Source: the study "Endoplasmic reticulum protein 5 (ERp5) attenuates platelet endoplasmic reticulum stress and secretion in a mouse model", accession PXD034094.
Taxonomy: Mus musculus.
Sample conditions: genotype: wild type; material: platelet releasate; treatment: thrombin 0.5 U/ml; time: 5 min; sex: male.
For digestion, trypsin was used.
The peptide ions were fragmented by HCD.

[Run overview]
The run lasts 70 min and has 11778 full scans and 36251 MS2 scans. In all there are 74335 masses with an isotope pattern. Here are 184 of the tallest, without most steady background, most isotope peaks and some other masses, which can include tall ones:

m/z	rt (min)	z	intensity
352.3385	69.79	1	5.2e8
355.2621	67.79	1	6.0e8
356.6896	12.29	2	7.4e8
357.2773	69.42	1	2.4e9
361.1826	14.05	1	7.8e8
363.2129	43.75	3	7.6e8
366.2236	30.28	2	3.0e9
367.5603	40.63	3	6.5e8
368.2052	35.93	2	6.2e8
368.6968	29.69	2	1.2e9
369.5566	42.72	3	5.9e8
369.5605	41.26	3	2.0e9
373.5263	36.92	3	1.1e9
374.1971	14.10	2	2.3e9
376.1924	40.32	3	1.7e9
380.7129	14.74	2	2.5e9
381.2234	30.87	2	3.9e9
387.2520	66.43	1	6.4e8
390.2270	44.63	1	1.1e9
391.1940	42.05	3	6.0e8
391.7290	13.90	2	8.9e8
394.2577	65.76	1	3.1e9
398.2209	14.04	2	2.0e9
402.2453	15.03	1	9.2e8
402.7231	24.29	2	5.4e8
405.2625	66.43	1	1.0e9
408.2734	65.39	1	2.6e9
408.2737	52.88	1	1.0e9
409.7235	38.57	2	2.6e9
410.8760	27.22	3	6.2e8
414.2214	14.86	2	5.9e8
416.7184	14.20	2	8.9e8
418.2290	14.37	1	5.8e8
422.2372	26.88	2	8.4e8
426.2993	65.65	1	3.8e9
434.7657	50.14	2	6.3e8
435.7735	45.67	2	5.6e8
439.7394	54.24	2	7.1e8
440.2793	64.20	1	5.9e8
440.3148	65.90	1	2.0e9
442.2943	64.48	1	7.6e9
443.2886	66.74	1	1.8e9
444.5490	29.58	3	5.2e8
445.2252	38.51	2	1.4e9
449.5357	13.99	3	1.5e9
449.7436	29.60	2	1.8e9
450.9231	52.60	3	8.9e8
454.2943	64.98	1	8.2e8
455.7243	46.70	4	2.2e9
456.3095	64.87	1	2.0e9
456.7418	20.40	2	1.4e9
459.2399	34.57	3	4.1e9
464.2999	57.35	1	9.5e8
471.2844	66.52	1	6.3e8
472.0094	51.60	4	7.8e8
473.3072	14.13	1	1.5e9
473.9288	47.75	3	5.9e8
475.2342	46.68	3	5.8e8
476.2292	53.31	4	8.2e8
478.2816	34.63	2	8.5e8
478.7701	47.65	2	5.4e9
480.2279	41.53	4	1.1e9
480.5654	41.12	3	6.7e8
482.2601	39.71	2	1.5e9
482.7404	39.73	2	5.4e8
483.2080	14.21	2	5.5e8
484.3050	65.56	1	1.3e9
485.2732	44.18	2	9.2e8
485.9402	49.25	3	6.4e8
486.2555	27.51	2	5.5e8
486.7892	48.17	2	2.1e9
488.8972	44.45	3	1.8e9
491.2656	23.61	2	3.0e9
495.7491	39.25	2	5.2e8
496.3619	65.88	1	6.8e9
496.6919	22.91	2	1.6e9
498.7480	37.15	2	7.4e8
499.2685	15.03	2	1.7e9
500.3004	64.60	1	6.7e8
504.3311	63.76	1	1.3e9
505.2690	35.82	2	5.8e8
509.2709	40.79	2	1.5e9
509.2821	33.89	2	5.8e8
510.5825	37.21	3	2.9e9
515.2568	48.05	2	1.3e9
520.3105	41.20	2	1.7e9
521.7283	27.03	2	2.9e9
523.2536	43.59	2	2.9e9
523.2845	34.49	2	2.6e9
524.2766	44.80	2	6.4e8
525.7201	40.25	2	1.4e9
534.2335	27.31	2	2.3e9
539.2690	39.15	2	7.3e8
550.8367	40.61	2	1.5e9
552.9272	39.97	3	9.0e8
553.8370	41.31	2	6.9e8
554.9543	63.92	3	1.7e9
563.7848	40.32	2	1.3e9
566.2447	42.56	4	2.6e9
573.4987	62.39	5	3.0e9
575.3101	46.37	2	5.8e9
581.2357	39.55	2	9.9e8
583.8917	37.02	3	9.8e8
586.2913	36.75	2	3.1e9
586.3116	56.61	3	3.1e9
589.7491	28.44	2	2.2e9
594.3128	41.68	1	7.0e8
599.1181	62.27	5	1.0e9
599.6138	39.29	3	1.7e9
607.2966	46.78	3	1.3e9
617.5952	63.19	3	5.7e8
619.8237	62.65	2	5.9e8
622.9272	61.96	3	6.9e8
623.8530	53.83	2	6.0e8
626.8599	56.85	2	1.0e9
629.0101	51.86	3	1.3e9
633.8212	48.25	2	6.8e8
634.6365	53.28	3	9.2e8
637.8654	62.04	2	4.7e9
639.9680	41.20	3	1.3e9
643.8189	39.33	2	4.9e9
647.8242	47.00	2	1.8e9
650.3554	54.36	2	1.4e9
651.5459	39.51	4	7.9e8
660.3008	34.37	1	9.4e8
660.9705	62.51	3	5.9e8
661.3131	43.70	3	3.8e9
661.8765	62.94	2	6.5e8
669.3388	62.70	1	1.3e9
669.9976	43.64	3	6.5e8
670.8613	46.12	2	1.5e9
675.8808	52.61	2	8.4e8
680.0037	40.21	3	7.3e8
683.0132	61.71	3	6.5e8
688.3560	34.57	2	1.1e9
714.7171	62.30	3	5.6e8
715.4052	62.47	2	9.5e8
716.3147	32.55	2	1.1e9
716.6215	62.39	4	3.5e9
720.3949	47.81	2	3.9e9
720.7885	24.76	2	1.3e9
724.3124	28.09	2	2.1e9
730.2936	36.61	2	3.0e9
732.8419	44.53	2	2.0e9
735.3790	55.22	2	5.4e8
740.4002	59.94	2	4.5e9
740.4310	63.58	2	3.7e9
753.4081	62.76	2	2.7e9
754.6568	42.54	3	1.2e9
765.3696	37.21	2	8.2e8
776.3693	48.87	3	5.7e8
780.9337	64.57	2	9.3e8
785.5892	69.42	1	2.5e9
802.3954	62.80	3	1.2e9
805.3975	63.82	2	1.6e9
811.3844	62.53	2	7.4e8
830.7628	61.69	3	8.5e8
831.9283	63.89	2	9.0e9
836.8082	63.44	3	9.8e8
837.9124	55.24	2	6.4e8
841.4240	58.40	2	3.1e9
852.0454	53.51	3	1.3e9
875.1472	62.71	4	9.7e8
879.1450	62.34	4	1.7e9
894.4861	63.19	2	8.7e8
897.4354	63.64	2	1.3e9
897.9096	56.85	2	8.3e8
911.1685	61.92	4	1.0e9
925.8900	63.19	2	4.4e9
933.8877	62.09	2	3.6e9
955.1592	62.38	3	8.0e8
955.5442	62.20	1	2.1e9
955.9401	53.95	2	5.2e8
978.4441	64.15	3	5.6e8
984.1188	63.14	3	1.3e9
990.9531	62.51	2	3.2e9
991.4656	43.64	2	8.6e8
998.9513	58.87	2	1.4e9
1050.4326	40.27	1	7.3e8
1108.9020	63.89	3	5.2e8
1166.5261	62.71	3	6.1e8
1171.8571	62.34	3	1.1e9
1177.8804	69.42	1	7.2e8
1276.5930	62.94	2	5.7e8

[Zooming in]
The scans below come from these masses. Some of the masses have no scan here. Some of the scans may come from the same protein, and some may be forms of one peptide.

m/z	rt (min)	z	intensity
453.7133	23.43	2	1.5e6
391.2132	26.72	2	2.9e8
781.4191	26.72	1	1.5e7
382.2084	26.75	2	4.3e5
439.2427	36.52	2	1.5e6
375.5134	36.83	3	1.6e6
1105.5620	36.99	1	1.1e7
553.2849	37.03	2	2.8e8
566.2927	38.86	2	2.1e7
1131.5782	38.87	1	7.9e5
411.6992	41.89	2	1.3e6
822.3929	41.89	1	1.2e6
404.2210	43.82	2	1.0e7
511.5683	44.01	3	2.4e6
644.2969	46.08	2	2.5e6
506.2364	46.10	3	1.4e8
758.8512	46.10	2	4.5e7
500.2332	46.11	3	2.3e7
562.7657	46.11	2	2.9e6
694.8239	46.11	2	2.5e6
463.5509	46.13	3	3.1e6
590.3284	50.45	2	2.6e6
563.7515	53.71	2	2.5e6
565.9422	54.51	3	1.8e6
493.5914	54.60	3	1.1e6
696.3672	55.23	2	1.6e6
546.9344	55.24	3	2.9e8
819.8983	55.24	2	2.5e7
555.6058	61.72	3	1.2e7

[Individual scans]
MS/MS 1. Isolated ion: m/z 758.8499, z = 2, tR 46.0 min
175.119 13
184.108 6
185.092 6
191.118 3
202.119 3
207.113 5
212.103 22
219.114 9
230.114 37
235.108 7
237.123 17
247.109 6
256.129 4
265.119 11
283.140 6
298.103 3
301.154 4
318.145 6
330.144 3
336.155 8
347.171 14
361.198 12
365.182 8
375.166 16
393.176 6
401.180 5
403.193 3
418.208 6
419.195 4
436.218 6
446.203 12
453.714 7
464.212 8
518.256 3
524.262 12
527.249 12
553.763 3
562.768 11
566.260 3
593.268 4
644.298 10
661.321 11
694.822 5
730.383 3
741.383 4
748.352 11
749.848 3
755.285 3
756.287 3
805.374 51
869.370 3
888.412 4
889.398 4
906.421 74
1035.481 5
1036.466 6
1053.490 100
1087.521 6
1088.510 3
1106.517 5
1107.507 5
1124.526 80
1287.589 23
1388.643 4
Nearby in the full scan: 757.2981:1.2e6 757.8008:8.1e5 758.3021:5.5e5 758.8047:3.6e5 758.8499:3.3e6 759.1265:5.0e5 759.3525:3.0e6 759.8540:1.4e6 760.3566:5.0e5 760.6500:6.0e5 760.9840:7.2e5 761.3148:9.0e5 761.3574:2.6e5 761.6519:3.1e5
Ions assigned: {"y1 +R": 175.119, "y2 +W": 361.198, "y3 +Y": 524.262, "y4 +H": 661.321, "y5 +S": 748.352, "y6 +G": 805.374, "y6++": 403.193, "y7 +T": 906.421, "y7++": 453.714, "y8 +F": 1053.490, "y8++": 527.249, "y9 +A": 1124.526, "y9++": 562.768, "y10 +Y": 1287.589, "y10++": 644.298, "y11 +T": 1388.643, "y11++": 694.822, "b3 +GAT": 230.114, "b4 +Y": 393.176, "b5 +A": 464.212, "y7-H2O": 888.412, "y7-NH3": 889.398, "y8-H2O": 1035.481, "y8-NH3": 1036.466, "y9-H2O": 1106.517, "y9-NH3": 1107.507, "y9-H2O++": 553.763, "b3-H2O": 212.103, "b4-H2O": 375.166, "b5-H2O": 446.203, "b6-H2O": 593.268, "a3": 202.119, "a4": 365.182, "a5": 436.218, "p-H2O++": 749.848, "internal AF-CO": 191.118, "internal YA-CO": 207.113, "internal AF": 219.114, "internal YA": 235.108, "internal TY-CO": 237.123, "internal TY-H2O": 247.109, "internal TY": 265.119, "internal ATY-H2O": 318.145, "internal ATY": 336.155}
First choice: GATYAFTGSHYWR
Match confidence: almost certain
Protein: Hemopexin (Hpx, Q91X72)

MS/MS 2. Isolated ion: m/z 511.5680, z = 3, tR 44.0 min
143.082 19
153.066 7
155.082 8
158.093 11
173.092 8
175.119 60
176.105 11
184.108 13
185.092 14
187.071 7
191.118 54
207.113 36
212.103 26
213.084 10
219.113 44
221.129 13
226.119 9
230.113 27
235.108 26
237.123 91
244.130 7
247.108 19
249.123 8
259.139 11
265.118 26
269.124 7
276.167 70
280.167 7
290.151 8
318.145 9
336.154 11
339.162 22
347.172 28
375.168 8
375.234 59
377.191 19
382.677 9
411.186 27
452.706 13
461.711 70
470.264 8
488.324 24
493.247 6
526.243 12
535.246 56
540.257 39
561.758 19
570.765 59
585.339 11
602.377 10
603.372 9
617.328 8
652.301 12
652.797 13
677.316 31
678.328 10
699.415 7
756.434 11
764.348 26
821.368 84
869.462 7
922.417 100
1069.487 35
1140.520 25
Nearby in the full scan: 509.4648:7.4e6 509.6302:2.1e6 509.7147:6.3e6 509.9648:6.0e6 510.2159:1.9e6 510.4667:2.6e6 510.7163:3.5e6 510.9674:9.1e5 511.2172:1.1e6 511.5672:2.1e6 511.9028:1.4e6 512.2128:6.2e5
Relative to scan 1, this peptide measures about 16.00 Da heavier. The peaks in common include scan 1's b3 and y1. Moved by the same mass: scan 1's y2 to 377.191, y3 to 540.257, y4 to 677.316, y5 to 764.348, y6 to 821.368.
Ions assigned: {"y1 +R": 175.119, "y2 +W[+15.9949]": 377.191, "y3 +Y": 540.257, "y4 +H": 677.316, "y4++": 339.162, "y5 +S": 764.348, "y5++": 382.677, "y6 +G": 821.368, "y6++": 411.186, "y7 +T": 922.417, "y7++": 461.711, "y8 +F": 1069.487, "y8++": 535.246, "y9 +A": 1140.520, "y9++": 570.765, "y10++ +Y": 652.301, "b3 +GAT": 230.113, "y1-NH3": 158.093, "y7-H2O++": 452.706, "y8-H2O++": 526.243, "y9-H2O++": 561.758, "b3-H2O": 212.103, "b4-H2O": 375.168, "internal AT-H2O": 155.082, "internal AT": 173.092, "internal AF-CO": 191.118, "internal YA-CO": 207.113, "internal AF": 219.113, "internal FT-CO": 221.129, "internal YA": 235.108, "internal TY-CO": 237.123, "internal TY-H2O": 247.108, "internal FT": 249.123, "internal TY": 265.118, "internal ATY-H2O": 318.145, "internal ATY": 336.154, "y10++ 13C": 652.797}
First choice: GATYAFTGSHYW[+15.9949]R
Match confidence: highly likely
Protein: Hemopexin (Hpx, Q91X72)

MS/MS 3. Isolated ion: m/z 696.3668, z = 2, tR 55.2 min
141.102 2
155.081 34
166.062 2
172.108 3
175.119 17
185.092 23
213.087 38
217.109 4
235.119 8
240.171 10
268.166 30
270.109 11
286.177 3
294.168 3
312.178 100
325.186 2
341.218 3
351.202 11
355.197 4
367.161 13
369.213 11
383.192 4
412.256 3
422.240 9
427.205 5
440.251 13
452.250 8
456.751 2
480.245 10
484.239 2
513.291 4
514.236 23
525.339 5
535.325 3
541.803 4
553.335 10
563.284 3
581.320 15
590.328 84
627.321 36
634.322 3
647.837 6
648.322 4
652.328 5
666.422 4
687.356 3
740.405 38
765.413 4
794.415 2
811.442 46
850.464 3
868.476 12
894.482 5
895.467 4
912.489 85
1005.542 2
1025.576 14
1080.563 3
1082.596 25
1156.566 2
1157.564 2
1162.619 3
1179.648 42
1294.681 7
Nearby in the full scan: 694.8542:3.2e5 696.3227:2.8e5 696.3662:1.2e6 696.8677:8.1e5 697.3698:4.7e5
Ions assigned: {"y1 +R": 175.119, "y2 +H": 312.178, "y3 +D": 427.205, "y4 +S": 514.236, "y5 +L": 627.321, "y6 +L": 740.405, "y7 +A": 811.442, "y8 +T": 912.489, "y8++": 456.751, "y9 +L": 1025.576, "y9++": 513.291, "y10 +G": 1082.596, "y10++": 541.803, "y11 +P": 1179.648, "y11++": 590.328, "y12 +D": 1294.681, "y12++": 647.837, "b2 +PD": 213.087, "b4 +PG": 367.161, "b5 +L": 480.245, "b7 +TA": 652.328, "b8 +L": 765.413, "b11 +LSD": 1080.563, "y2-H2O": 294.168, "y7-NH3": 794.415, "y8-H2O": 894.482, "y8-NH3": 895.467, "y11-NH3": 1162.619, "y11-H2O++": 581.320, "b6-H2O": 563.284, "b7-H2O": 634.322, "a2": 185.092, "a5": 452.250, "p-H2O++": 687.356, "internal PG": 155.081, "internal PGL": 268.166, "internal DPG": 270.109, "internal LTA": 286.177, "internal PGLT": 369.213, "internal DPGL": 383.192, "internal PGLTA": 440.251, "internal PGLTAL": 553.335}
First choice: PDPGLTALLSDHR
Match confidence: almost certain
Protein: Hemopexin (Hpx, Q91X72)

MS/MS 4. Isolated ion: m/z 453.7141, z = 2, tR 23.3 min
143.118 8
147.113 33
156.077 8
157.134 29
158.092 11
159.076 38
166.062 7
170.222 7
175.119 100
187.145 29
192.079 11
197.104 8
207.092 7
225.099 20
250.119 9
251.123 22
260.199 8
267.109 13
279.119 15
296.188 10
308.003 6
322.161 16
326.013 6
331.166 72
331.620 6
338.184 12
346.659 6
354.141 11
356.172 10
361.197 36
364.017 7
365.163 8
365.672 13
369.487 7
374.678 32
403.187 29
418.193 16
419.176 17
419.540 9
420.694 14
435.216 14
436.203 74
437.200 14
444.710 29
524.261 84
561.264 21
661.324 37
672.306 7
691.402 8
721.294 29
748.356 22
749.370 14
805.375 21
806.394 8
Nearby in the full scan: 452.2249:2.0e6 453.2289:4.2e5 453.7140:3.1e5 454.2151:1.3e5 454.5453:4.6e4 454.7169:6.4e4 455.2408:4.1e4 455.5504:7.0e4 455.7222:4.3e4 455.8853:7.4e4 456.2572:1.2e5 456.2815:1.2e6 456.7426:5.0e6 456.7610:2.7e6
Relative to scan 1, the neutral mass is about 610.27 Da lighter. Recurring here: scan 1's y1, y2, y3, y4, y5, y6 and y6++.
Ions assigned: {"y1 +R": 175.119, "y2 +W": 361.197, "y3 +Y": 524.261, "y4 +H": 661.324, "y4++": 331.166, "y5 +S": 748.356, "y5++": 374.678, "y6 +G": 805.375, "y6++": 403.187, "b2 +TG": 159.076, "y1-NH3": 158.092, "y5-H2O++": 365.672, "b4-H2O": 365.163, "p-H2O++": 444.710, "internal SH-CO": 197.104, "internal SH": 225.099}
First choice: TGSHYWR
Match confidence: almost certain
Protein: Hemopexin (Hpx, Q91X72)

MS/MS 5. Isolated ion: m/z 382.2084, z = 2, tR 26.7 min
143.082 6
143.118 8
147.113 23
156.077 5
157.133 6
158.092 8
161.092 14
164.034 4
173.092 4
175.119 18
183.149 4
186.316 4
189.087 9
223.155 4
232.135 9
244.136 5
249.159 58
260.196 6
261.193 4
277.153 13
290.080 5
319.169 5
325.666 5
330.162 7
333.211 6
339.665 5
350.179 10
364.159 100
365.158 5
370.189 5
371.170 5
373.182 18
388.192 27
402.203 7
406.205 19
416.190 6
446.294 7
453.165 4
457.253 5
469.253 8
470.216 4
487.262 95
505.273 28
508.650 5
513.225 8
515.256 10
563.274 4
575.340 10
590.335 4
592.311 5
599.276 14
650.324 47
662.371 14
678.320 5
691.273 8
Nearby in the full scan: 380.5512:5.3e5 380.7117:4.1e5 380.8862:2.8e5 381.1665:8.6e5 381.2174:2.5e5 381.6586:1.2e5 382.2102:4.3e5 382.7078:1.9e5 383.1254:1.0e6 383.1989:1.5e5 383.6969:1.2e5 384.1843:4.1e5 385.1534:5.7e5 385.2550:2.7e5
Ions assigned: {"y1 +R": 175.119, "y3 +SG": 319.169, "y4 +S[-18.0106]": 388.192, "y5 +V": 487.262, "y5++": 244.136, "y6 +Y": 650.324, "y6++": 325.666, "b2 +LY": 277.153, "y1-NH3": 158.092, "y4-H2O": 370.189, "y4-NH3": 371.170, "y5-H2O": 469.253, "a2": 249.159}
First choice: LYVS[-18.0106]SGR
Match confidence: more likely than not
Other possibilities: LYVSS[-18.0106]GR - less likely
Protein: Hemopexin (Hpx, Q91X72)

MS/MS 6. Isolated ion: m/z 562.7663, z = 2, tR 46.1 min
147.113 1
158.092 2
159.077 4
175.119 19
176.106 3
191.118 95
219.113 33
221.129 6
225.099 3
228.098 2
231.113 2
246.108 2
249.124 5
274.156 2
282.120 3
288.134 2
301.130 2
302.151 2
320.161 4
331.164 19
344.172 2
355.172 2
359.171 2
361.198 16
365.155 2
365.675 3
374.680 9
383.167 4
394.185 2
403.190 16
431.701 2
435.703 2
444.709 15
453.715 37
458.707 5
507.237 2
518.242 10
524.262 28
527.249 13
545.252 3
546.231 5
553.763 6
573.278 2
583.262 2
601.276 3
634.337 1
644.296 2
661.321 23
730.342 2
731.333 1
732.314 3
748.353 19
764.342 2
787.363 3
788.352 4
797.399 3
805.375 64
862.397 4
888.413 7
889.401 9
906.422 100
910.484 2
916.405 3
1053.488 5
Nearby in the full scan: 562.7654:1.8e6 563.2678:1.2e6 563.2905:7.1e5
Compared with scan 4, the neutral mass is about 218.10 Da heavier. The peaks in common include that scan's y2, y3, y4, y4++, y5, y5++, y6 and y6++.
Ions assigned: {"y1 +R": 175.119, "y2 +W": 361.198, "y3 +Y": 524.262, "y4 +H": 661.321, "y4++": 331.164, "y5 +S": 748.353, "y5++": 374.680, "y6 +G": 805.375, "y6++": 403.190, "y7 +T": 906.422, "y7++": 453.715, "y8 +F": 1053.488, "y8++": 527.249, "b2 +AF": 219.113, "b3 +T": 320.161, "b6 +GSH": 601.276, "b7 +Y": 764.342, "y1-NH3": 158.092, "y2-NH3": 344.172, "y3-NH3": 507.237, "y4-NH3": 644.296, "y5-H2O": 730.342, "y5-NH3": 731.333, "y5-H2O++": 365.675, "y6-H2O": 787.363, "y6-NH3": 788.352, "y6-H2O++": 394.185, "y7-H2O": 888.413, "y7-NH3": 889.401, "y7-H2O++": 444.709, "y8-H2O++": 518.242, "b3-H2O": 302.151, "b4-H2O": 359.171, "b6-H2O": 583.262, "a2": 191.118, "a6": 573.278, "p-H2O++": 553.763, "internal TG": 159.077, "internal FT-CO": 221.129, "internal SH": 225.099, "internal TGS-H2O": 228.098, "internal FT-H2O": 231.113, "internal TGS": 246.108, "internal FT": 249.124, "internal GSH": 282.120, "internal HY": 301.130, "internal TGSH": 383.167}
First choice: AFTGSHYWR
Match confidence: almost certain
Protein: Hemopexin (Hpx, Q91X72)

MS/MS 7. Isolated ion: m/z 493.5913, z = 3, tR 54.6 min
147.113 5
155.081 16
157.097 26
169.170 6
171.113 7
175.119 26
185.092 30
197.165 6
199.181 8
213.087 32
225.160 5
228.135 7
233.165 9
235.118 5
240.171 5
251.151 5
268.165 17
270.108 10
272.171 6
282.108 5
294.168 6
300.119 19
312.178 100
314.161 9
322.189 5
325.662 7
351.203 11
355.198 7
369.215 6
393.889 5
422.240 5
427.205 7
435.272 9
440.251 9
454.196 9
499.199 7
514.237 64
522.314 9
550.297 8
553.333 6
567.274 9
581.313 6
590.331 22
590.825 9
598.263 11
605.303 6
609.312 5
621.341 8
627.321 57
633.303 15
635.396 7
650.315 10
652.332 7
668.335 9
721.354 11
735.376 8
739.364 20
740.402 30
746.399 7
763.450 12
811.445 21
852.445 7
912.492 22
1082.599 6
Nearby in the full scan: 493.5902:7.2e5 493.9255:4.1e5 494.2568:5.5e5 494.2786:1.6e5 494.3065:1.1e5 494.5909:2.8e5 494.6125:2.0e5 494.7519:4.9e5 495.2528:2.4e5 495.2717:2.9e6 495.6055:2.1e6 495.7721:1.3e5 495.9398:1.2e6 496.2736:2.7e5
Against scan 3, the neutral mass is about 87.03 Da heavier. The peaks in common include scan 3's y3, y4, y5, y6, y7, y8, y10 and y11++. Shifted by that mass: scan 3's b2 to 300.119 (b3 here), b4 to 454.196 (b5 here), b5 to 567.274 (b6 here), b7 to 739.364 (b8 here), b8 to 852.445 (b9 here).
Ions assigned: {"y1 +R": 175.119, "y2 +H": 312.178, "y3 +D": 427.205, "y4 +S": 514.237, "y5 +L": 627.321, "y5++": 314.161, "y6 +L": 740.402, "y7 +A": 811.445, "y8 +T": 912.492, "y10 +GL": 1082.599, "y11++ +P": 590.331, "y11+++": 393.889, "b2 +SP": 185.092, "b3 +D": 300.119, "b5 +PG": 454.196, "b6 +L": 567.274, "b7 +T": 668.335, "b8 +A": 739.364, "b9 +L": 852.445, "y2-H2O": 294.168, "y5-H2O": 609.312, "y11-H2O++": 581.313, "b3-H2O": 282.108, "b7-H2O": 650.315, "b8-H2O": 721.354, "a2": 157.097, "internal PG": 155.081, "internal GL": 171.113, "internal PD": 213.087, "internal PGL": 268.165, "internal DPG": 270.108, "internal PGLT": 369.215, "internal PGLTA": 440.251, "internal PGLTAL": 553.333}
First choice: SPDPGLTALLSDHR
Match confidence: highly likely
Protein: Hemopexin (Hpx, Q91X72)

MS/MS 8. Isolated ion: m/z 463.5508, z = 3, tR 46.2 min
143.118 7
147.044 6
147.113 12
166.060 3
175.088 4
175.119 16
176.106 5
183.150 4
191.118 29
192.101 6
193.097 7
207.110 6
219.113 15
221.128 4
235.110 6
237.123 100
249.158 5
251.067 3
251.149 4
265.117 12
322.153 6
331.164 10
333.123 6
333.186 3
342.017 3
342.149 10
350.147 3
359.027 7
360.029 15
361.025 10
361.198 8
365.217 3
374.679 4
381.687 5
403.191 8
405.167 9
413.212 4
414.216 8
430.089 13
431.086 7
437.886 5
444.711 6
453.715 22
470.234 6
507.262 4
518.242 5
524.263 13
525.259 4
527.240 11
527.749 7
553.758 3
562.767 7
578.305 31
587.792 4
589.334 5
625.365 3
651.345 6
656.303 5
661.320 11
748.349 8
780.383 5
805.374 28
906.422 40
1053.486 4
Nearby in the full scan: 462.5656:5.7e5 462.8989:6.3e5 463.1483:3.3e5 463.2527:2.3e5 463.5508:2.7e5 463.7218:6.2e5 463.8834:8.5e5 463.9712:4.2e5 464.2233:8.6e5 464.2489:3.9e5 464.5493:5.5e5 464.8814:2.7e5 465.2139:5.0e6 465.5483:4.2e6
Compared with scan 1, the neutral mass is about 128.05 Da lighter. The two peak together, so the shorter may have broken off the longer in the ion source. Recurring here: scan 1's y4, y5, y6, y6++, y7, y7++, y8 and y9++. Shifted by that mass: scan 1's b4 to 265.117 (b2 here).
Ions assigned: {"y1 +R": 175.119, "y2 +W": 361.198, "y3 +Y": 524.263, "y4 +H": 661.320, "y4++": 331.164, "y5 +S": 748.349, "y5++": 374.679, "y6 +G": 805.374, "y6++": 403.191, "y7 +T": 906.422, "y7++": 453.715, "y8 +F": 1053.486, "y9++ +A": 562.767, "b2 +TY": 265.117, "y7-H2O++": 444.711, "y8-H2O++": 518.242, "y9-H2O++": 553.758, "a2": 237.123, "internal AF-CO": 191.118, "internal AF": 219.113, "internal YA": 235.110, "internal YW-CO": 322.153, "internal YW": 350.147}
First choice: TYAFTGSHYWR
Match confidence: almost certain
Protein: Hemopexin (Hpx, Q91X72)

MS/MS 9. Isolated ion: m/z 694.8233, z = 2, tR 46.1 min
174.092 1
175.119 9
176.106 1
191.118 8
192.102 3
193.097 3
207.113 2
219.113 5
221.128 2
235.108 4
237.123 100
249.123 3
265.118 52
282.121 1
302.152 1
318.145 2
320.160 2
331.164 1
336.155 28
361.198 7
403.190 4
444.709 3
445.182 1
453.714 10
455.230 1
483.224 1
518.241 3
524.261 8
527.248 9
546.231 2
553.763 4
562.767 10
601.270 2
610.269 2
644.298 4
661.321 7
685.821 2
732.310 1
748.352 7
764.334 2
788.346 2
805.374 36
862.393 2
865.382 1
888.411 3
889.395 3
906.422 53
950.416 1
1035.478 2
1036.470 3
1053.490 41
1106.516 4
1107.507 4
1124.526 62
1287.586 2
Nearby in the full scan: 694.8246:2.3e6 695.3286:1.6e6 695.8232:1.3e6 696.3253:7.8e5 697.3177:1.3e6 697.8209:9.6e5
Same neutral mass as scan 8, in a different charge state and at about the same time. The peaks in common include scan 8's y4, y5, y6, y6++, y7, y7++, y8 and y9++.
Ions assigned: {"y1 +R": 175.119, "y2 +W": 361.198, "y3 +Y": 524.261, "y4 +H": 661.321, "y5 +S": 748.352, "y6 +G": 805.374, "y6++": 403.190, "y7 +T": 906.422, "y7++": 453.714, "y8 +F": 1053.490, "y8++": 527.248, "y9 +A": 1124.526, "y9++": 562.767, "y10 +Y": 1287.586, "y10++": 644.298, "b2 +TY": 265.118, "b3 +A": 336.155, "b4 +F": 483.224, "b8": 865.382, "y6-NH3": 788.346, "y7-H2O": 888.411, "y7-NH3": 889.395, "y7-H2O++": 444.709, "y8-H2O": 1035.478, "y8-NH3": 1036.470, "y8-H2O++": 518.241, "y9-H2O": 1106.516, "y9-NH3": 1107.507, "y9-H2O++": 553.763, "b3-H2O": 318.145, "a2": 237.123, "a4": 455.230, "p-H2O++": 685.821, "internal AF-CO": 191.118, "internal YA-CO": 207.113, "internal AF": 219.113, "internal FT-CO": 221.128, "internal YA": 235.108, "internal FT": 249.123, "internal GSH": 282.121, "internal AFT-H2O": 302.152, "internal AFT": 320.160, "internal GSHY": 445.182}
First choice: TYAFTGSHYWR
Match confidence: almost certain
Protein: Hemopexin (Hpx, Q91X72)

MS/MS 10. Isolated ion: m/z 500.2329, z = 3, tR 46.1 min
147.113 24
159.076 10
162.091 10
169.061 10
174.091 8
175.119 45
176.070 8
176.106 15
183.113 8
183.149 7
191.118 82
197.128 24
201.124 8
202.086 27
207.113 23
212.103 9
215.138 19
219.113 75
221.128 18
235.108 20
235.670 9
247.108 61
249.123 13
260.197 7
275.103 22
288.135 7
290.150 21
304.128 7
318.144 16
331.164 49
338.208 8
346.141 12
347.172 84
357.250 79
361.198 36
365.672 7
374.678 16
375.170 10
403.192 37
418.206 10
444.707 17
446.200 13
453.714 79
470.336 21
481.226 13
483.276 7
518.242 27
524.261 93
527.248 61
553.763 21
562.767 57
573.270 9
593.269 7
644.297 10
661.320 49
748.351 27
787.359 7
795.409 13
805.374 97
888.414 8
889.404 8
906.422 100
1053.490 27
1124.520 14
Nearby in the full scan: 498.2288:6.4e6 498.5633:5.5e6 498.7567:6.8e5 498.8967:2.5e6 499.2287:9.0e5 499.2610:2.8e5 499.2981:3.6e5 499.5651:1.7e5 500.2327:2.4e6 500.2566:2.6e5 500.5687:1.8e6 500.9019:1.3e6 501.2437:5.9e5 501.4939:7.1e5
Compared with scan 1, this peptide measures about 18.01 Da lighter. Recurring here: that scan's y6++, y7, y7++, y8, y8++, y9, y9++ and y10++. Moved by the same mass: that scan's b3 to 212.103, b4 to 375.170, b5 to 446.200.
Ions assigned: {"y1 +R": 175.119, "y2 +W": 361.198, "y3 +Y": 524.261, "y4 +H": 661.320, "y4++": 331.164, "y5 +S": 748.351, "y5++": 374.678, "y6 +G": 805.374, "y6++": 403.192, "y7 +T": 906.422, "y7++": 453.714, "y8 +F": 1053.490, "y8++": 527.248, "y9 +A": 1124.520, "y9++": 562.767, "y10++ +Y": 644.297, "y12+++ +AT[-18.0106]": 481.226, "b3 +GAT[-18.0106]": 212.103, "b4 +Y": 375.170, "b5 +A": 446.200, "b6 +F": 593.269, "y5-H2O++": 365.672, "y6-H2O": 787.359, "y7-H2O": 888.414, "y7-H2O++": 444.707, "y8-H2O++": 518.242, "y9-H2O++": 553.763, "a4": 347.172, "a5": 418.206, "internal TG": 159.076, "internal AF-CO": 191.118, "internal YA-CO": 207.113, "internal AF": 219.113, "internal FT-CO": 221.128, "internal YA": 235.108, "internal T[-18.0106]Y": 247.108, "internal FT": 249.123, "internal AT[-18.0106]Y": 318.144}
First choice: GAT[-18.0106]YAFTGSHYWR
Match confidence: highly likely
Protein: Hemopexin (Hpx, Q91X72)

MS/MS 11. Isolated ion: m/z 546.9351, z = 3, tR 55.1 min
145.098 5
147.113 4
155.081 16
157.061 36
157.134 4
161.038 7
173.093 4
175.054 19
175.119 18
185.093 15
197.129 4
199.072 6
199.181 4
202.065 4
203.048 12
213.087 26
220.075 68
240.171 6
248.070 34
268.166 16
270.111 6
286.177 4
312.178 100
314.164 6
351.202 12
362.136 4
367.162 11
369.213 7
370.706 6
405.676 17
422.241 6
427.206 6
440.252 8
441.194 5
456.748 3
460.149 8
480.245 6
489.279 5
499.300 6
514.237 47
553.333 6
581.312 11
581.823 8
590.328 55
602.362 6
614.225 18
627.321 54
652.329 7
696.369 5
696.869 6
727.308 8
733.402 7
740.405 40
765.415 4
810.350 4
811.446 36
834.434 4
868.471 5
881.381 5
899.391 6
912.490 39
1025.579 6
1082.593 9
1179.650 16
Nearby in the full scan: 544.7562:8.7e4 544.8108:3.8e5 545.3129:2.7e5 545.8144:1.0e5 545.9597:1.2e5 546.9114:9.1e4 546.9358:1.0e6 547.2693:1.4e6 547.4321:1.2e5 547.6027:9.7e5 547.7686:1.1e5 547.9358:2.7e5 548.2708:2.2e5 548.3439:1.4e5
Against scan 7, the neutral mass is about 160.03 Da heavier. Shared peaks include scan 7's y4, y5, y5++, y6, y7, y8, y10 and y11++. Moved by the same mass: scan 7's b3 to 460.149 (b4 here), b5 to 614.225 (b6 here), b6 to 727.308 (b7 here), b8 to 899.391 (b9 here).
Ions assigned: {"y1 +R": 175.119, "y2 +H": 312.178, "y3 +D": 427.206, "y4 +S": 514.237, "y5 +L": 627.321, "y5++": 314.164, "y6 +L": 740.405, "y6++": 370.706, "y7 +A": 811.446, "y8 +T": 912.490, "y8++": 456.748, "y9 +L": 1025.579, "y10 +G": 1082.593, "y11 +P": 1179.650, "y11++": 590.328, "y13++ +PD": 696.369, "b2 +C[+57.0215]S": 248.070, "b4 +PD": 460.149, "b6 +PG": 614.225, "b7 +L": 727.308, "b9 +TA": 899.391, "b8-H2O": 810.350, "b9-H2O": 881.381, "a2": 220.075, "internal TA-CO": 145.098, "internal PG": 155.081, "internal TA": 173.093, "internal SP": 185.093, "internal PD": 213.087, "internal PGL": 268.166, "internal DPG": 270.111, "internal LTA": 286.177, "internal PDPG": 367.162, "internal PGLT": 369.213, "internal PGLTA": 440.252, "internal PDPGL": 480.245, "internal PGLTAL": 553.333, "y13++ 13C": 696.869}
First choice: C[+57.0215]SPDPGLTALLSDHR
Match confidence: almost certain
Protein: Hemopexin (Hpx, Q91X72)

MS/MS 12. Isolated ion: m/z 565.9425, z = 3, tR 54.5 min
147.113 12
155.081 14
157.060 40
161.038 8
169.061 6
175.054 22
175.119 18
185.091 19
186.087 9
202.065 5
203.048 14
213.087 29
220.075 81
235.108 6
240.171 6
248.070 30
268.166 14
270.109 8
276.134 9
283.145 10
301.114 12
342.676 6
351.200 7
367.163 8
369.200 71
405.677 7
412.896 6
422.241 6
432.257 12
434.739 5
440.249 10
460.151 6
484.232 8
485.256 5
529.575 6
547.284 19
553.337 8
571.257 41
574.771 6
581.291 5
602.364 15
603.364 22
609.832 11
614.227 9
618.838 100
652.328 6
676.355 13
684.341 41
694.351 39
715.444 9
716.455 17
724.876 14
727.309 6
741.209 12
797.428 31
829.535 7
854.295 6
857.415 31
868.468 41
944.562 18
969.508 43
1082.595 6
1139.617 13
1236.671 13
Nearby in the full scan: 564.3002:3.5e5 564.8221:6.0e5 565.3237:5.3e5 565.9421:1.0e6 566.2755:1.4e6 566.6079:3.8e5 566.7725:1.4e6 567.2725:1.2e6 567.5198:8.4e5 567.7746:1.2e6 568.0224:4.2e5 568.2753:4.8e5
Against scan 11, the neutral mass is about 57.02 Da heavier. Shared peaks include scan 11's b2, b4, b6, b7 and y1. Shifted by that mass, divided by the ion's charge: that scan's y2 to 369.200, y3 to 484.232, y4 to 571.257, y5 to 684.341, y5++ to 342.676.
Ions assigned: {"y1 +R": 175.119, "y2 +H[+57.0215]": 369.200, "y3 +D": 484.232, "y4 +S": 571.257, "y5 +L": 684.341, "y5++": 342.676, "y6 +L": 797.428, "y7 +A": 868.468, "y7++": 434.739, "y8 +T": 969.508, "y8++": 485.256, "y9 +L": 1082.595, "y10 +G": 1139.617, "y11 +P": 1236.671, "y11++": 618.838, "y12++ +D": 676.355, "y13++ +P": 724.876, "b2 +C[+57.0215]S": 248.070, "b4 +PD": 460.151, "b6 +PG": 614.227, "b7 +L": 727.309, "y11-H2O++": 609.832, "a2": 220.075, "internal PG": 155.081, "internal SP": 185.091, "internal PD": 213.087, "internal PGL": 268.166, "internal DPG": 270.109, "internal PDPG": 367.163, "internal PGLTA": 440.249, "internal PGLTAL": 553.337, "internal PDPGLT": 581.291}
First choice: C[+57.0215]SPDPGLTALLSDH[+57.0215]R
Match confidence: highly likely
Protein: Hemopexin (Hpx, Q91X72)

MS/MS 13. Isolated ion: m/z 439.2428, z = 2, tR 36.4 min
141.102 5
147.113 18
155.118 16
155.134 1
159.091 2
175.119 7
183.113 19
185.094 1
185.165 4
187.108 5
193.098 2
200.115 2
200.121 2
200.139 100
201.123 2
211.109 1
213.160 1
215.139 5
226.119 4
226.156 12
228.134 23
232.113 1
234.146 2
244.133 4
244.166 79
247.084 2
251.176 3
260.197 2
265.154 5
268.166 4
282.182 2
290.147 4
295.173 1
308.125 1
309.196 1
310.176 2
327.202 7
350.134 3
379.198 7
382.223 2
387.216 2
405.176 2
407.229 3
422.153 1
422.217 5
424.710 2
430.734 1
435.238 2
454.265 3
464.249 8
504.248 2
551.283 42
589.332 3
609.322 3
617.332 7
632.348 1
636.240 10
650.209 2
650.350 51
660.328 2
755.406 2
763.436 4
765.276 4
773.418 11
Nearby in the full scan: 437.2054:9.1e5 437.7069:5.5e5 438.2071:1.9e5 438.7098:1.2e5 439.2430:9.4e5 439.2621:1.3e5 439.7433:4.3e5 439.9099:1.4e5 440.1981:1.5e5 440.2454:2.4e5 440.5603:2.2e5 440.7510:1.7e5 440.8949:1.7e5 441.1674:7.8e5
Ions assigned: {"y1 +K": 147.113, "y2 +P": 244.166, "y3 +Y": 407.229, "y4 +G": 464.249, "y5 +S": 551.283, "y6 +V": 650.350, "y7 +L": 763.436, "y7++": 382.223, "b2 +NL": 228.134, "b3 +V": 327.202, "y2-H2O": 226.156, "b2-NH3": 211.109, "b3-NH3": 310.176, "a2": 200.139, "p-NH3++": 430.734, "internal LV-CO": 185.165, "internal VS": 187.108, "internal LV": 213.160, "internal SGY": 308.125, "internal SGYP": 405.176}
First choice: NLVSGYPK
Match confidence: almost certain
Protein: Hemopexin (Hpx, Q91X72)

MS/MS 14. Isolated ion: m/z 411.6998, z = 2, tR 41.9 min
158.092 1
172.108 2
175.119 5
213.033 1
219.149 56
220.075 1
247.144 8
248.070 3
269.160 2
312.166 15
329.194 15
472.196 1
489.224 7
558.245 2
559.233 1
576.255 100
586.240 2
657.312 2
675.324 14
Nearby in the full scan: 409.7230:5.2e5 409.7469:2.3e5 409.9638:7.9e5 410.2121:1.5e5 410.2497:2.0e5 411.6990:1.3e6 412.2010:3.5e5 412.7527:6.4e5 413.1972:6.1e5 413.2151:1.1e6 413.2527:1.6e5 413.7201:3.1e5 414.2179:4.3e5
Ions assigned: {"y1 +R": 175.119, "y3 +PG": 329.194, "y4 +C[+57.0215]": 489.224, "y5 +S": 576.255, "y6 +V": 675.324, "b2 +FV": 247.144, "y1-NH3": 158.092, "y3-NH3": 312.166, "y4-NH3": 472.196, "y5-H2O": 558.245, "y5-NH3": 559.233, "y6-H2O": 657.312, "a2": 219.149, "internal SC[+57.0215]-CO": 220.075, "internal SC[+57.0215]": 248.070}
First choice: FVSC[+57.0215]PGR
Match confidence: almost certain
Protein: Hemopexin (Hpx, Q91X72)

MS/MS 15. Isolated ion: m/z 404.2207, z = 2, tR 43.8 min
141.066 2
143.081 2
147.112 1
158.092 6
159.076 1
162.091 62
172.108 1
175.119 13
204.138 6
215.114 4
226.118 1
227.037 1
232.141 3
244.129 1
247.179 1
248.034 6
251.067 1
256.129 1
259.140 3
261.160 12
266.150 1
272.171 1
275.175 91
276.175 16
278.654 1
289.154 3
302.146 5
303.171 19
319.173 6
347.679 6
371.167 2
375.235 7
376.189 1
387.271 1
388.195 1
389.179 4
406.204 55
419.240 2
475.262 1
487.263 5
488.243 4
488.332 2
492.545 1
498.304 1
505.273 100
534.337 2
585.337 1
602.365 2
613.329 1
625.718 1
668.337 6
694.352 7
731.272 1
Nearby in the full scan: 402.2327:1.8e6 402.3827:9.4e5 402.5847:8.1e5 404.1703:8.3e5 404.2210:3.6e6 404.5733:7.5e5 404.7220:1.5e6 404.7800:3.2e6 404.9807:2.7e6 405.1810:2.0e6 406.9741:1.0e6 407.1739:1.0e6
Ions assigned: {"y1 +R": 175.119, "y2 +G": 232.141, "y3 +S": 319.173, "y4 +S": 406.204, "y5 +V": 505.273, "y6 +Y": 668.337, "b2 +[+26.0157]-LY": 303.171, "y1-NH3": 158.092, "y2-NH3": 215.114, "y3-NH3": 302.146, "y4-H2O": 388.195, "y4-NH3": 389.179, "y5-H2O": 487.263, "y5-NH3": 488.243, "a2": 275.175}
First choice: [+26.0157]-LYVSSGR
Match confidence: more likely than not
Protein: Hemopexin (Hpx, Q91X72), if the peptide is right

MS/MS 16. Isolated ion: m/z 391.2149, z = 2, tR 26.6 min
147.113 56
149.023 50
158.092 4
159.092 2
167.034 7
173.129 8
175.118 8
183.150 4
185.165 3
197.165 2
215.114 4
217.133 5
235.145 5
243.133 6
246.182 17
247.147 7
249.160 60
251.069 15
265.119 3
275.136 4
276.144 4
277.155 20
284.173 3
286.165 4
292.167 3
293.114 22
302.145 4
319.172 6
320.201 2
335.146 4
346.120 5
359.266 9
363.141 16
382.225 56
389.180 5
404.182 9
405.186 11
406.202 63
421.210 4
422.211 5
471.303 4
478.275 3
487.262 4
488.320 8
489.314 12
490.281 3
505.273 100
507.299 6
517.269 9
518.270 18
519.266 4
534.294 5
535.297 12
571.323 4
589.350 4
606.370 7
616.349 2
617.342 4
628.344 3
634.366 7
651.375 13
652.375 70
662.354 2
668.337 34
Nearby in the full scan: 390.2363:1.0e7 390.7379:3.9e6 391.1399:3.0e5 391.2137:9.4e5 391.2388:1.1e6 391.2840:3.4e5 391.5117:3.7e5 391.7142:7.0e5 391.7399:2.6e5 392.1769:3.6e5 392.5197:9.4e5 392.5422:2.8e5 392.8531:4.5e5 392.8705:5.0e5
Ions assigned: {"y1 +R": 175.118, "y3 +SG": 319.172, "y4 +S": 406.202, "y5 +V": 505.273, "y6 +Y": 668.337, "b2 +LY": 277.155, "y1-NH3": 158.092, "y2-NH3": 215.114, "y3-NH3": 302.145, "y4-NH3": 389.180, "y5-H2O": 487.262, "a2": 249.160}
First choice: LYVSSGR
Match confidence: almost certain
Protein: Hemopexin (Hpx, Q91X72)

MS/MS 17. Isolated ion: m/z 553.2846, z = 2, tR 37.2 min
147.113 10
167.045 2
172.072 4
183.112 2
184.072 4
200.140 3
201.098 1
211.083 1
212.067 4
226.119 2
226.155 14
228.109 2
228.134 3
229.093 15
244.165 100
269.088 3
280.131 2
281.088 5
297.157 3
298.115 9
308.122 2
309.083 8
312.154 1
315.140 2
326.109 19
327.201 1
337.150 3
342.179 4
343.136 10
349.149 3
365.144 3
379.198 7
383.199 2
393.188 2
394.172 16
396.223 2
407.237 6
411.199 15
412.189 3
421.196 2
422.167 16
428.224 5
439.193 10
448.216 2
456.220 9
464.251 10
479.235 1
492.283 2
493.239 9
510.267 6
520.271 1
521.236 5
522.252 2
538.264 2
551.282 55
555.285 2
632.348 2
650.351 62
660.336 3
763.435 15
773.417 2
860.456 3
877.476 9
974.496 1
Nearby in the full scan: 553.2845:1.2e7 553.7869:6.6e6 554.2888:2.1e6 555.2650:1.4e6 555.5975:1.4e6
Against scan 13, this peptide measures about 228.08 Da heavier. Shared peaks include scan 13's y1, y2, y4, y5, y6 and y7. Moved by the same mass: scan 13's b2 to 456.220 (b5 here), b3 to 555.285 (b6 here).
Ions assigned: {"y1 +K": 147.113, "y2 +P": 244.165, "y4 +GY": 464.251, "y5 +S": 551.282, "y6 +V": 650.351, "y7 +L": 763.435, "y8 +N": 877.476, "b3 +GGN": 229.093, "b4 +N": 343.136, "b5 +L": 456.220, "b6 +V": 555.285, "y2-H2O": 226.155, "y8-NH3": 860.456, "y9-NH3": 974.496, "b3-H2O": 211.083, "b3-NH3": 212.067, "b4-NH3": 326.109, "b5-NH3": 439.193, "b6-NH3": 538.264, "a3": 201.098, "a4": 315.140, "a5": 428.224, "internal GN": 172.072, "internal NL-CO": 200.140, "internal NL": 228.134, "internal SGY": 308.122, "internal NLV": 327.201, "internal NNL": 342.179}
First choice: GGNNLVSGYPK
Match confidence: almost certain
Protein: Hemopexin (Hpx, Q91X72)

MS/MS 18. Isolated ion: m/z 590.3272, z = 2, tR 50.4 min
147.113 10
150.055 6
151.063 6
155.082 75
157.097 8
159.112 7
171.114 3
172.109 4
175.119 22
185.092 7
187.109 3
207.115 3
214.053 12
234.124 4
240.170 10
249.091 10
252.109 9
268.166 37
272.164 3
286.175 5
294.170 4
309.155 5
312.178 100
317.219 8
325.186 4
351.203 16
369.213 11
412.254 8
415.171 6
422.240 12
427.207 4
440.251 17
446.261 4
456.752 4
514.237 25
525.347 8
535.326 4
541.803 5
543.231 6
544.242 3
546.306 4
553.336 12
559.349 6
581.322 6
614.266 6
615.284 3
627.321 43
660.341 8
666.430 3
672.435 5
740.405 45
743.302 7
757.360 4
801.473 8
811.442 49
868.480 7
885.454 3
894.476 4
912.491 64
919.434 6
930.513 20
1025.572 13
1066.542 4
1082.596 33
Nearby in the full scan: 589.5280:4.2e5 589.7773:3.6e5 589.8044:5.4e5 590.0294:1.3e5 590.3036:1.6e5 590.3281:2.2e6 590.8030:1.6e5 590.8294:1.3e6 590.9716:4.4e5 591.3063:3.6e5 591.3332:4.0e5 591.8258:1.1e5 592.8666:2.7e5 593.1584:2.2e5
Relative to scan 3, this peptide measures about 212.08 Da lighter. The peaks in common include scan 3's y5, y6, y7, y8, y8++, y9, y10 and y10++. Moved by the same mass: that scan's b4 to 155.082 (b2 here), b5 to 268.166 (b3 here), b7 to 440.251 (b5 here), b8 to 553.336 (b6 here), b11 to 868.480 (b9 here).
Ions assigned: {"y1 +R": 175.119, "y2 +H": 312.178, "y3 +D": 427.207, "y4 +S": 514.237, "y5 +L": 627.321, "y6 +L": 740.405, "y7 +A": 811.442, "y8 +T": 912.491, "y8++": 456.752, "y9 +L": 1025.572, "y10 +G": 1082.596, "y10++": 541.803, "b2 +PG": 155.082, "b3 +L": 268.166, "b4 +T": 369.213, "b5 +A": 440.251, "b6 +L": 553.336, "b9 +LSD": 868.480, "y2-H2O": 294.170, "y8-H2O": 894.476, "b4-H2O": 351.203, "b5-H2O": 422.240, "b6-H2O": 535.326, "a3": 240.170, "a5": 412.254, "p-H2O++": 581.322, "internal GL": 171.114, "internal LTA": 286.175}
First choice: PGLTALLSDHR
Match confidence: almost certain
Protein: Hemopexin (Hpx, Q91X72)

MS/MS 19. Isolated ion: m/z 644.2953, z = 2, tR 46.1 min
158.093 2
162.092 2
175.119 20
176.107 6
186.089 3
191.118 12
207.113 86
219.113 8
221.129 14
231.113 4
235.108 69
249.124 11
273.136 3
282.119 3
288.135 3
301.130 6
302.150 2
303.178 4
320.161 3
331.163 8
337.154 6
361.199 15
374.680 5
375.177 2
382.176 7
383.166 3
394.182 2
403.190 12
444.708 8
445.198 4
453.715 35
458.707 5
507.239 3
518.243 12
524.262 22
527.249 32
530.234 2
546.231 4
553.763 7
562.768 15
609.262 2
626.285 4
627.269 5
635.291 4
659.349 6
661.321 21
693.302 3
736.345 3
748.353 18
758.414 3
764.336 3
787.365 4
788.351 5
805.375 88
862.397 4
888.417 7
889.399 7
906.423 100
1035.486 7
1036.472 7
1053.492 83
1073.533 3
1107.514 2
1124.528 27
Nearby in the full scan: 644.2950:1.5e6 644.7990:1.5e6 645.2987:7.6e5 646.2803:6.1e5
Compared with scan 8, the neutral mass is about 101.05 Da lighter. Shared peaks include that scan's y5, y5++, y6, y6++, y7, y7++, y8 and y9++.
Ions assigned: {"y1 +R": 175.119, "y2 +W": 361.199, "y3 +Y": 524.262, "y4 +H": 661.321, "y5 +S": 748.353, "y5++": 374.680, "y6 +G": 805.375, "y6++": 403.190, "y7 +T": 906.423, "y7++": 453.715, "y8 +F": 1053.492, "y8++": 527.249, "y9 +A": 1124.528, "y9++": 562.768, "b2 +YA": 235.108, "b3 +F": 382.176, "b7": 764.336, "y1-NH3": 158.093, "y3-NH3": 507.239, "y6-H2O": 787.365, "y6-NH3": 788.351, "y6-H2O++": 394.182, "y7-H2O": 888.417, "y7-NH3": 889.399, "y7-H2O++": 444.708, "y7-NH3++": 445.198, "y8-H2O": 1035.486, "y8-NH3": 1036.472, "y8-H2O++": 518.243, "y9-H2O++": 553.763, "b6-H2O": 609.262, "a2": 207.113, "a7": 736.345, "p-H2O++": 635.291, "internal AF-CO": 191.118, "internal AF": 219.113, "internal FT-CO": 221.129, "internal FT-H2O": 231.113, "internal FT": 249.124, "internal HY-CO": 273.136, "internal GSH": 282.119, "internal HY": 301.130, "internal AFT-H2O": 302.150, "internal AFT": 320.161, "internal TGSH": 383.166}
First choice: YAFTGSHYWR
Match confidence: highly likely
Protein: Hemopexin (Hpx, Q91X72)

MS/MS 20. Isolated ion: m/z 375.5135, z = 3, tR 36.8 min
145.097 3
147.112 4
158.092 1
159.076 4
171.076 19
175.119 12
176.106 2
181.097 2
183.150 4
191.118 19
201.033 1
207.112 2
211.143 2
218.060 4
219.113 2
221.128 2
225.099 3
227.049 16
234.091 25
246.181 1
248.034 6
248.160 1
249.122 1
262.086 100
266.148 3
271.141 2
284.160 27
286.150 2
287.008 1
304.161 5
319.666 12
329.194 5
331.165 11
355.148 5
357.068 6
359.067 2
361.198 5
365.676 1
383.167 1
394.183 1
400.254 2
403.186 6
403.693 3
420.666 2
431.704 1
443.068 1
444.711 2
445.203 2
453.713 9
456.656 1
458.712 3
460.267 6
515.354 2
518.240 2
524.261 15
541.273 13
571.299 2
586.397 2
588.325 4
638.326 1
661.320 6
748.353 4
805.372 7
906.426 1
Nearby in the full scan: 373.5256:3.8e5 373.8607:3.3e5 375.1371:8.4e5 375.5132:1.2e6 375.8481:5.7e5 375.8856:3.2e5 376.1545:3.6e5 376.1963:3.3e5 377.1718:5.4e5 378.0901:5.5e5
Same neutral mass as scan 6, in a different charge state, but 9 min earlier. The peaks in common include that scan's y3, y4, y4++, y5, y6, y6++, y7 and y7++.
Ions assigned: {"y1 +R": 175.119, "y2 +W": 361.198, "y3 +Y": 524.261, "y4 +H": 661.320, "y4++": 331.165, "y5 +S": 748.353, "y6 +G": 805.372, "y6++": 403.186, "y7 +T": 906.426, "y7++": 453.713, "b2 +AF": 219.113, "y1-NH3": 158.092, "y5-H2O++": 365.676, "y6-H2O++": 394.183, "y7-H2O++": 444.711, "y7-NH3++": 445.203, "y8-H2O++": 518.240, "a2": 191.118, "internal TGSH": 383.167}
First choice: AFTGSHYWR
Match confidence: almost certain
Protein: Hemopexin (Hpx, Q91X72)

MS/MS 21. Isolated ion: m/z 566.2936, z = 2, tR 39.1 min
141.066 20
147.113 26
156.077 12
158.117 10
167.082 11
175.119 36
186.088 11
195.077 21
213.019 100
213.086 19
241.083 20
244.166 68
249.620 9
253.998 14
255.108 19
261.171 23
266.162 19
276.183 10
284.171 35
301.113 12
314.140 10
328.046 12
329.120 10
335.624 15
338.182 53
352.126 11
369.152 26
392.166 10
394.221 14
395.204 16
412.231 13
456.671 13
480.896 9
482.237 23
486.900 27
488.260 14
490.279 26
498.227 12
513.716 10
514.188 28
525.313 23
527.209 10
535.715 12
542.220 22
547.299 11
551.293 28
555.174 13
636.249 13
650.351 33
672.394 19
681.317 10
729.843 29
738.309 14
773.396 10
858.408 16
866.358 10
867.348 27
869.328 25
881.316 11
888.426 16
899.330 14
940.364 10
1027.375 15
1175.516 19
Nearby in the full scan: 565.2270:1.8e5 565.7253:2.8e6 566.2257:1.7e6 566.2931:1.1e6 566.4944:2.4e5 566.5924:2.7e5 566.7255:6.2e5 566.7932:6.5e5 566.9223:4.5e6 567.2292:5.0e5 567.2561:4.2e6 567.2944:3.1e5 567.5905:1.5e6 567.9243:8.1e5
Against scan 17, the neutral mass is about 26.02 Da heavier. The peaks in common include scan 17's y1, y2 and y6. Shifted by that mass: that scan's b3 to 255.108, b4 to 369.152, b5 to 482.237.
Ions assigned: {"y1 +K": 147.113, "y2 +P": 244.166, "y6": 650.351, "b2 +[+26.0157]-GG": 141.066, "b3 +N": 255.108, "b4 +N": 369.152, "b5 +L": 482.237, "b9": 888.426, "b4-NH3": 352.126}
First choice: [+26.0157]-GGNNLVSGYPK
Match confidence: highly likely
Protein: Hemopexin (Hpx, Q91X72)

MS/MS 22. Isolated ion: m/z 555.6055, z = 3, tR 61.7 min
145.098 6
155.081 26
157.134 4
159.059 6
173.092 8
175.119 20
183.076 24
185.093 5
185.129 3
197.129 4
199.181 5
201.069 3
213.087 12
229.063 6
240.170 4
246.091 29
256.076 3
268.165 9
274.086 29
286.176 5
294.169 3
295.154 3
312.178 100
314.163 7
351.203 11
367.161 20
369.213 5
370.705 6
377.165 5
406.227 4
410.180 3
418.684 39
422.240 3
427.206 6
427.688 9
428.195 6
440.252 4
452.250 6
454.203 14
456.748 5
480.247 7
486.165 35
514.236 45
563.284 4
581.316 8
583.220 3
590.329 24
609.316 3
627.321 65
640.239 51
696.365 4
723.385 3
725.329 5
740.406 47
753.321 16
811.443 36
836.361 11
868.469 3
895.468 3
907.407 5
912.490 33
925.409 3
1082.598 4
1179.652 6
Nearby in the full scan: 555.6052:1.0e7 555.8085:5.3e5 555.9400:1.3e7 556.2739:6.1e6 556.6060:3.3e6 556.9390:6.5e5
Compared with scan 11, this peptide measures about 26.01 Da heavier. Shared peaks include that scan's y6++, y7, y8, y8++, y10, y11, y11++ and y13++. Moved by the same mass: that scan's b2 to 274.086, b4 to 486.165, b6 to 640.239, b7 to 753.321, b9 to 925.409.
Ions assigned: {"y1 +R": 175.119, "y2 +H": 312.178, "y3 +D": 427.206, "y4 +S": 514.236, "y5 +L": 627.321, "y5++": 314.163, "y6 +L": 740.406, "y6++": 370.705, "y7 +A": 811.443, "y7++": 406.227, "y8 +T": 912.490, "y8++": 456.748, "y10 +GL": 1082.598, "y11 +P": 1179.652, "y11++": 590.329, "y13++ +PD": 696.365, "b2 +[+26.0157]-C[+57.0215]S": 274.086, "b4 +PD": 486.165, "b5 +P": 583.220, "b6 +G": 640.239, "b7 +L": 753.321, "b9 +TA": 925.409, "y2-H2O": 294.169, "y2-NH3": 295.154, "y3-NH3": 410.180, "y5-H2O": 609.316, "y6-NH3": 723.385, "y8-NH3": 895.468, "b2-H2O": 256.076, "b8-H2O": 836.361, "a1": 159.059, "a2": 246.091, "a7": 725.329, "internal TA-CO": 145.098, "internal PG": 155.081, "internal AL-CO": 157.134, "internal TA": 173.092, "internal SP": 185.093, "internal AL": 185.129, "internal PD": 213.087, "internal PGL": 268.165, "internal LTA": 286.176, "internal PDPG": 367.161, "internal PGLT": 369.213, "internal PGLTA": 440.252, "internal PDPGL": 480.247}
First choice: [+26.0157]-C[+57.0215]SPDPGLTALLSDHR
Match confidence: highly likely
Protein: Hemopexin (Hpx, Q91X72)

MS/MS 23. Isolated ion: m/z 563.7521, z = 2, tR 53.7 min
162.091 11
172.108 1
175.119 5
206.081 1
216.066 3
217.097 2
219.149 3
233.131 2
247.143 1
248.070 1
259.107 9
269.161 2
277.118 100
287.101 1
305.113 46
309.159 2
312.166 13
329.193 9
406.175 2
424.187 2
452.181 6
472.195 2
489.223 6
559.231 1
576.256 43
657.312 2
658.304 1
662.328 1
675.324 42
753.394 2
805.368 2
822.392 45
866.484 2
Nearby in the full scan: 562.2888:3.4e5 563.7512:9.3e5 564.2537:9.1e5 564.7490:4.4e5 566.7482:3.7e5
Compared with scan 14, this peptide measures about 304.10 Da heavier. The peaks in common include scan 14's y1, y3, y4, y5 and y6.
Ions assigned: {"y1 +R": 175.119, "y3 +PG": 329.193, "y4 +C[+57.0215]": 489.223, "y5 +S": 576.256, "y6 +V": 675.324, "y7 +F": 822.392, "b2 +[+26.0157]-DY": 305.113, "b3 +F": 452.181, "y3-NH3": 312.166, "y4-NH3": 472.195, "y5-NH3": 559.231, "y6-H2O": 657.312, "y6-NH3": 658.304, "y7-NH3": 805.368, "b2-H2O": 287.101, "a2": 277.118, "a3": 424.187, "internal FV-CO": 219.149, "internal FV": 247.143, "internal SC[+57.0215]": 248.070}
First choice: [+26.0157]-DYFVSC[+57.0215]PGR
Match confidence: highly likely
Protein: Hemopexin (Hpx, Q91X72)

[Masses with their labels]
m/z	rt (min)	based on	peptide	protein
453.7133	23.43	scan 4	TGSHYWR	Hpx
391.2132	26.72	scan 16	LYVSSGR	Hpx
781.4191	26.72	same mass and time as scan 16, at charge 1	LYVSSGR	Hpx
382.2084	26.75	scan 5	LYVS[-18.0106]SGR (site uncertain)	Hpx
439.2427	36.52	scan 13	NLVSGYPK	Hpx
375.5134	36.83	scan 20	AFTGSHYWR	Hpx
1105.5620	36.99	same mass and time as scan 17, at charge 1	GGNNLVSGYPK	Hpx
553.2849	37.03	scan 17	GGNNLVSGYPK	Hpx
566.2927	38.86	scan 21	[+26.0157]-GGNNLVSGYPK	Hpx
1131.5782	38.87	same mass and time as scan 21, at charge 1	[+26.0157]-GGNNLVSGYPK	Hpx
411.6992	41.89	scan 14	FVSC[+57.0215]PGR	Hpx
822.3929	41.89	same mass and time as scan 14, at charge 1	FVSC[+57.0215]PGR	Hpx
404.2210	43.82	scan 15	[+26.0157]-LYVSSGR (uncertain)	Hpx, if the peptide is right
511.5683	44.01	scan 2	GATYAFTGSHYW[+15.9949]R	Hpx
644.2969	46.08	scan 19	YAFTGSHYWR	Hpx
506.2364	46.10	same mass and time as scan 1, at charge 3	GATYAFTGSHYWR	Hpx
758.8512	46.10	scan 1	GATYAFTGSHYWR	Hpx
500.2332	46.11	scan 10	GAT[-18.0106]YAFTGSHYWR	Hpx
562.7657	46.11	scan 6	AFTGSHYWR	Hpx
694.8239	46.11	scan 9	TYAFTGSHYWR	Hpx
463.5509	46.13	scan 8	TYAFTGSHYWR	Hpx
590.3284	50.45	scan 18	PGLTALLSDHR	Hpx
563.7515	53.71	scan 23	[+26.0157]-DYFVSC[+57.0215]PGR	Hpx
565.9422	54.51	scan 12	C[+57.0215]SPDPGLTALLSDH[+57.0215]R	Hpx
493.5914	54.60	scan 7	SPDPGLTALLSDHR	Hpx
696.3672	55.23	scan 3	PDPGLTALLSDHR	Hpx
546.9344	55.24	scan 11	C[+57.0215]SPDPGLTALLSDHR	Hpx
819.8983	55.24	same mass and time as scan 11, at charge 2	C[+57.0215]SPDPGLTALLSDHR	Hpx
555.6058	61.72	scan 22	[+26.0157]-C[+57.0215]SPDPGLTALLSDHR	Hpx

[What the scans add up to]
- Scans 1, 2, 3, 4, 5, 6, 7, 8, 9, 10, 11, 12, 13, 14, 16, 17, 18, 19, 20, 21, 22 and 23: 14 peptides of Hemopexin (Hpx, Q91X72). These scans cover residues 225-233, 255-282, 331-341 and 370-376 of its 460 residues. Scan 15 may belong here too.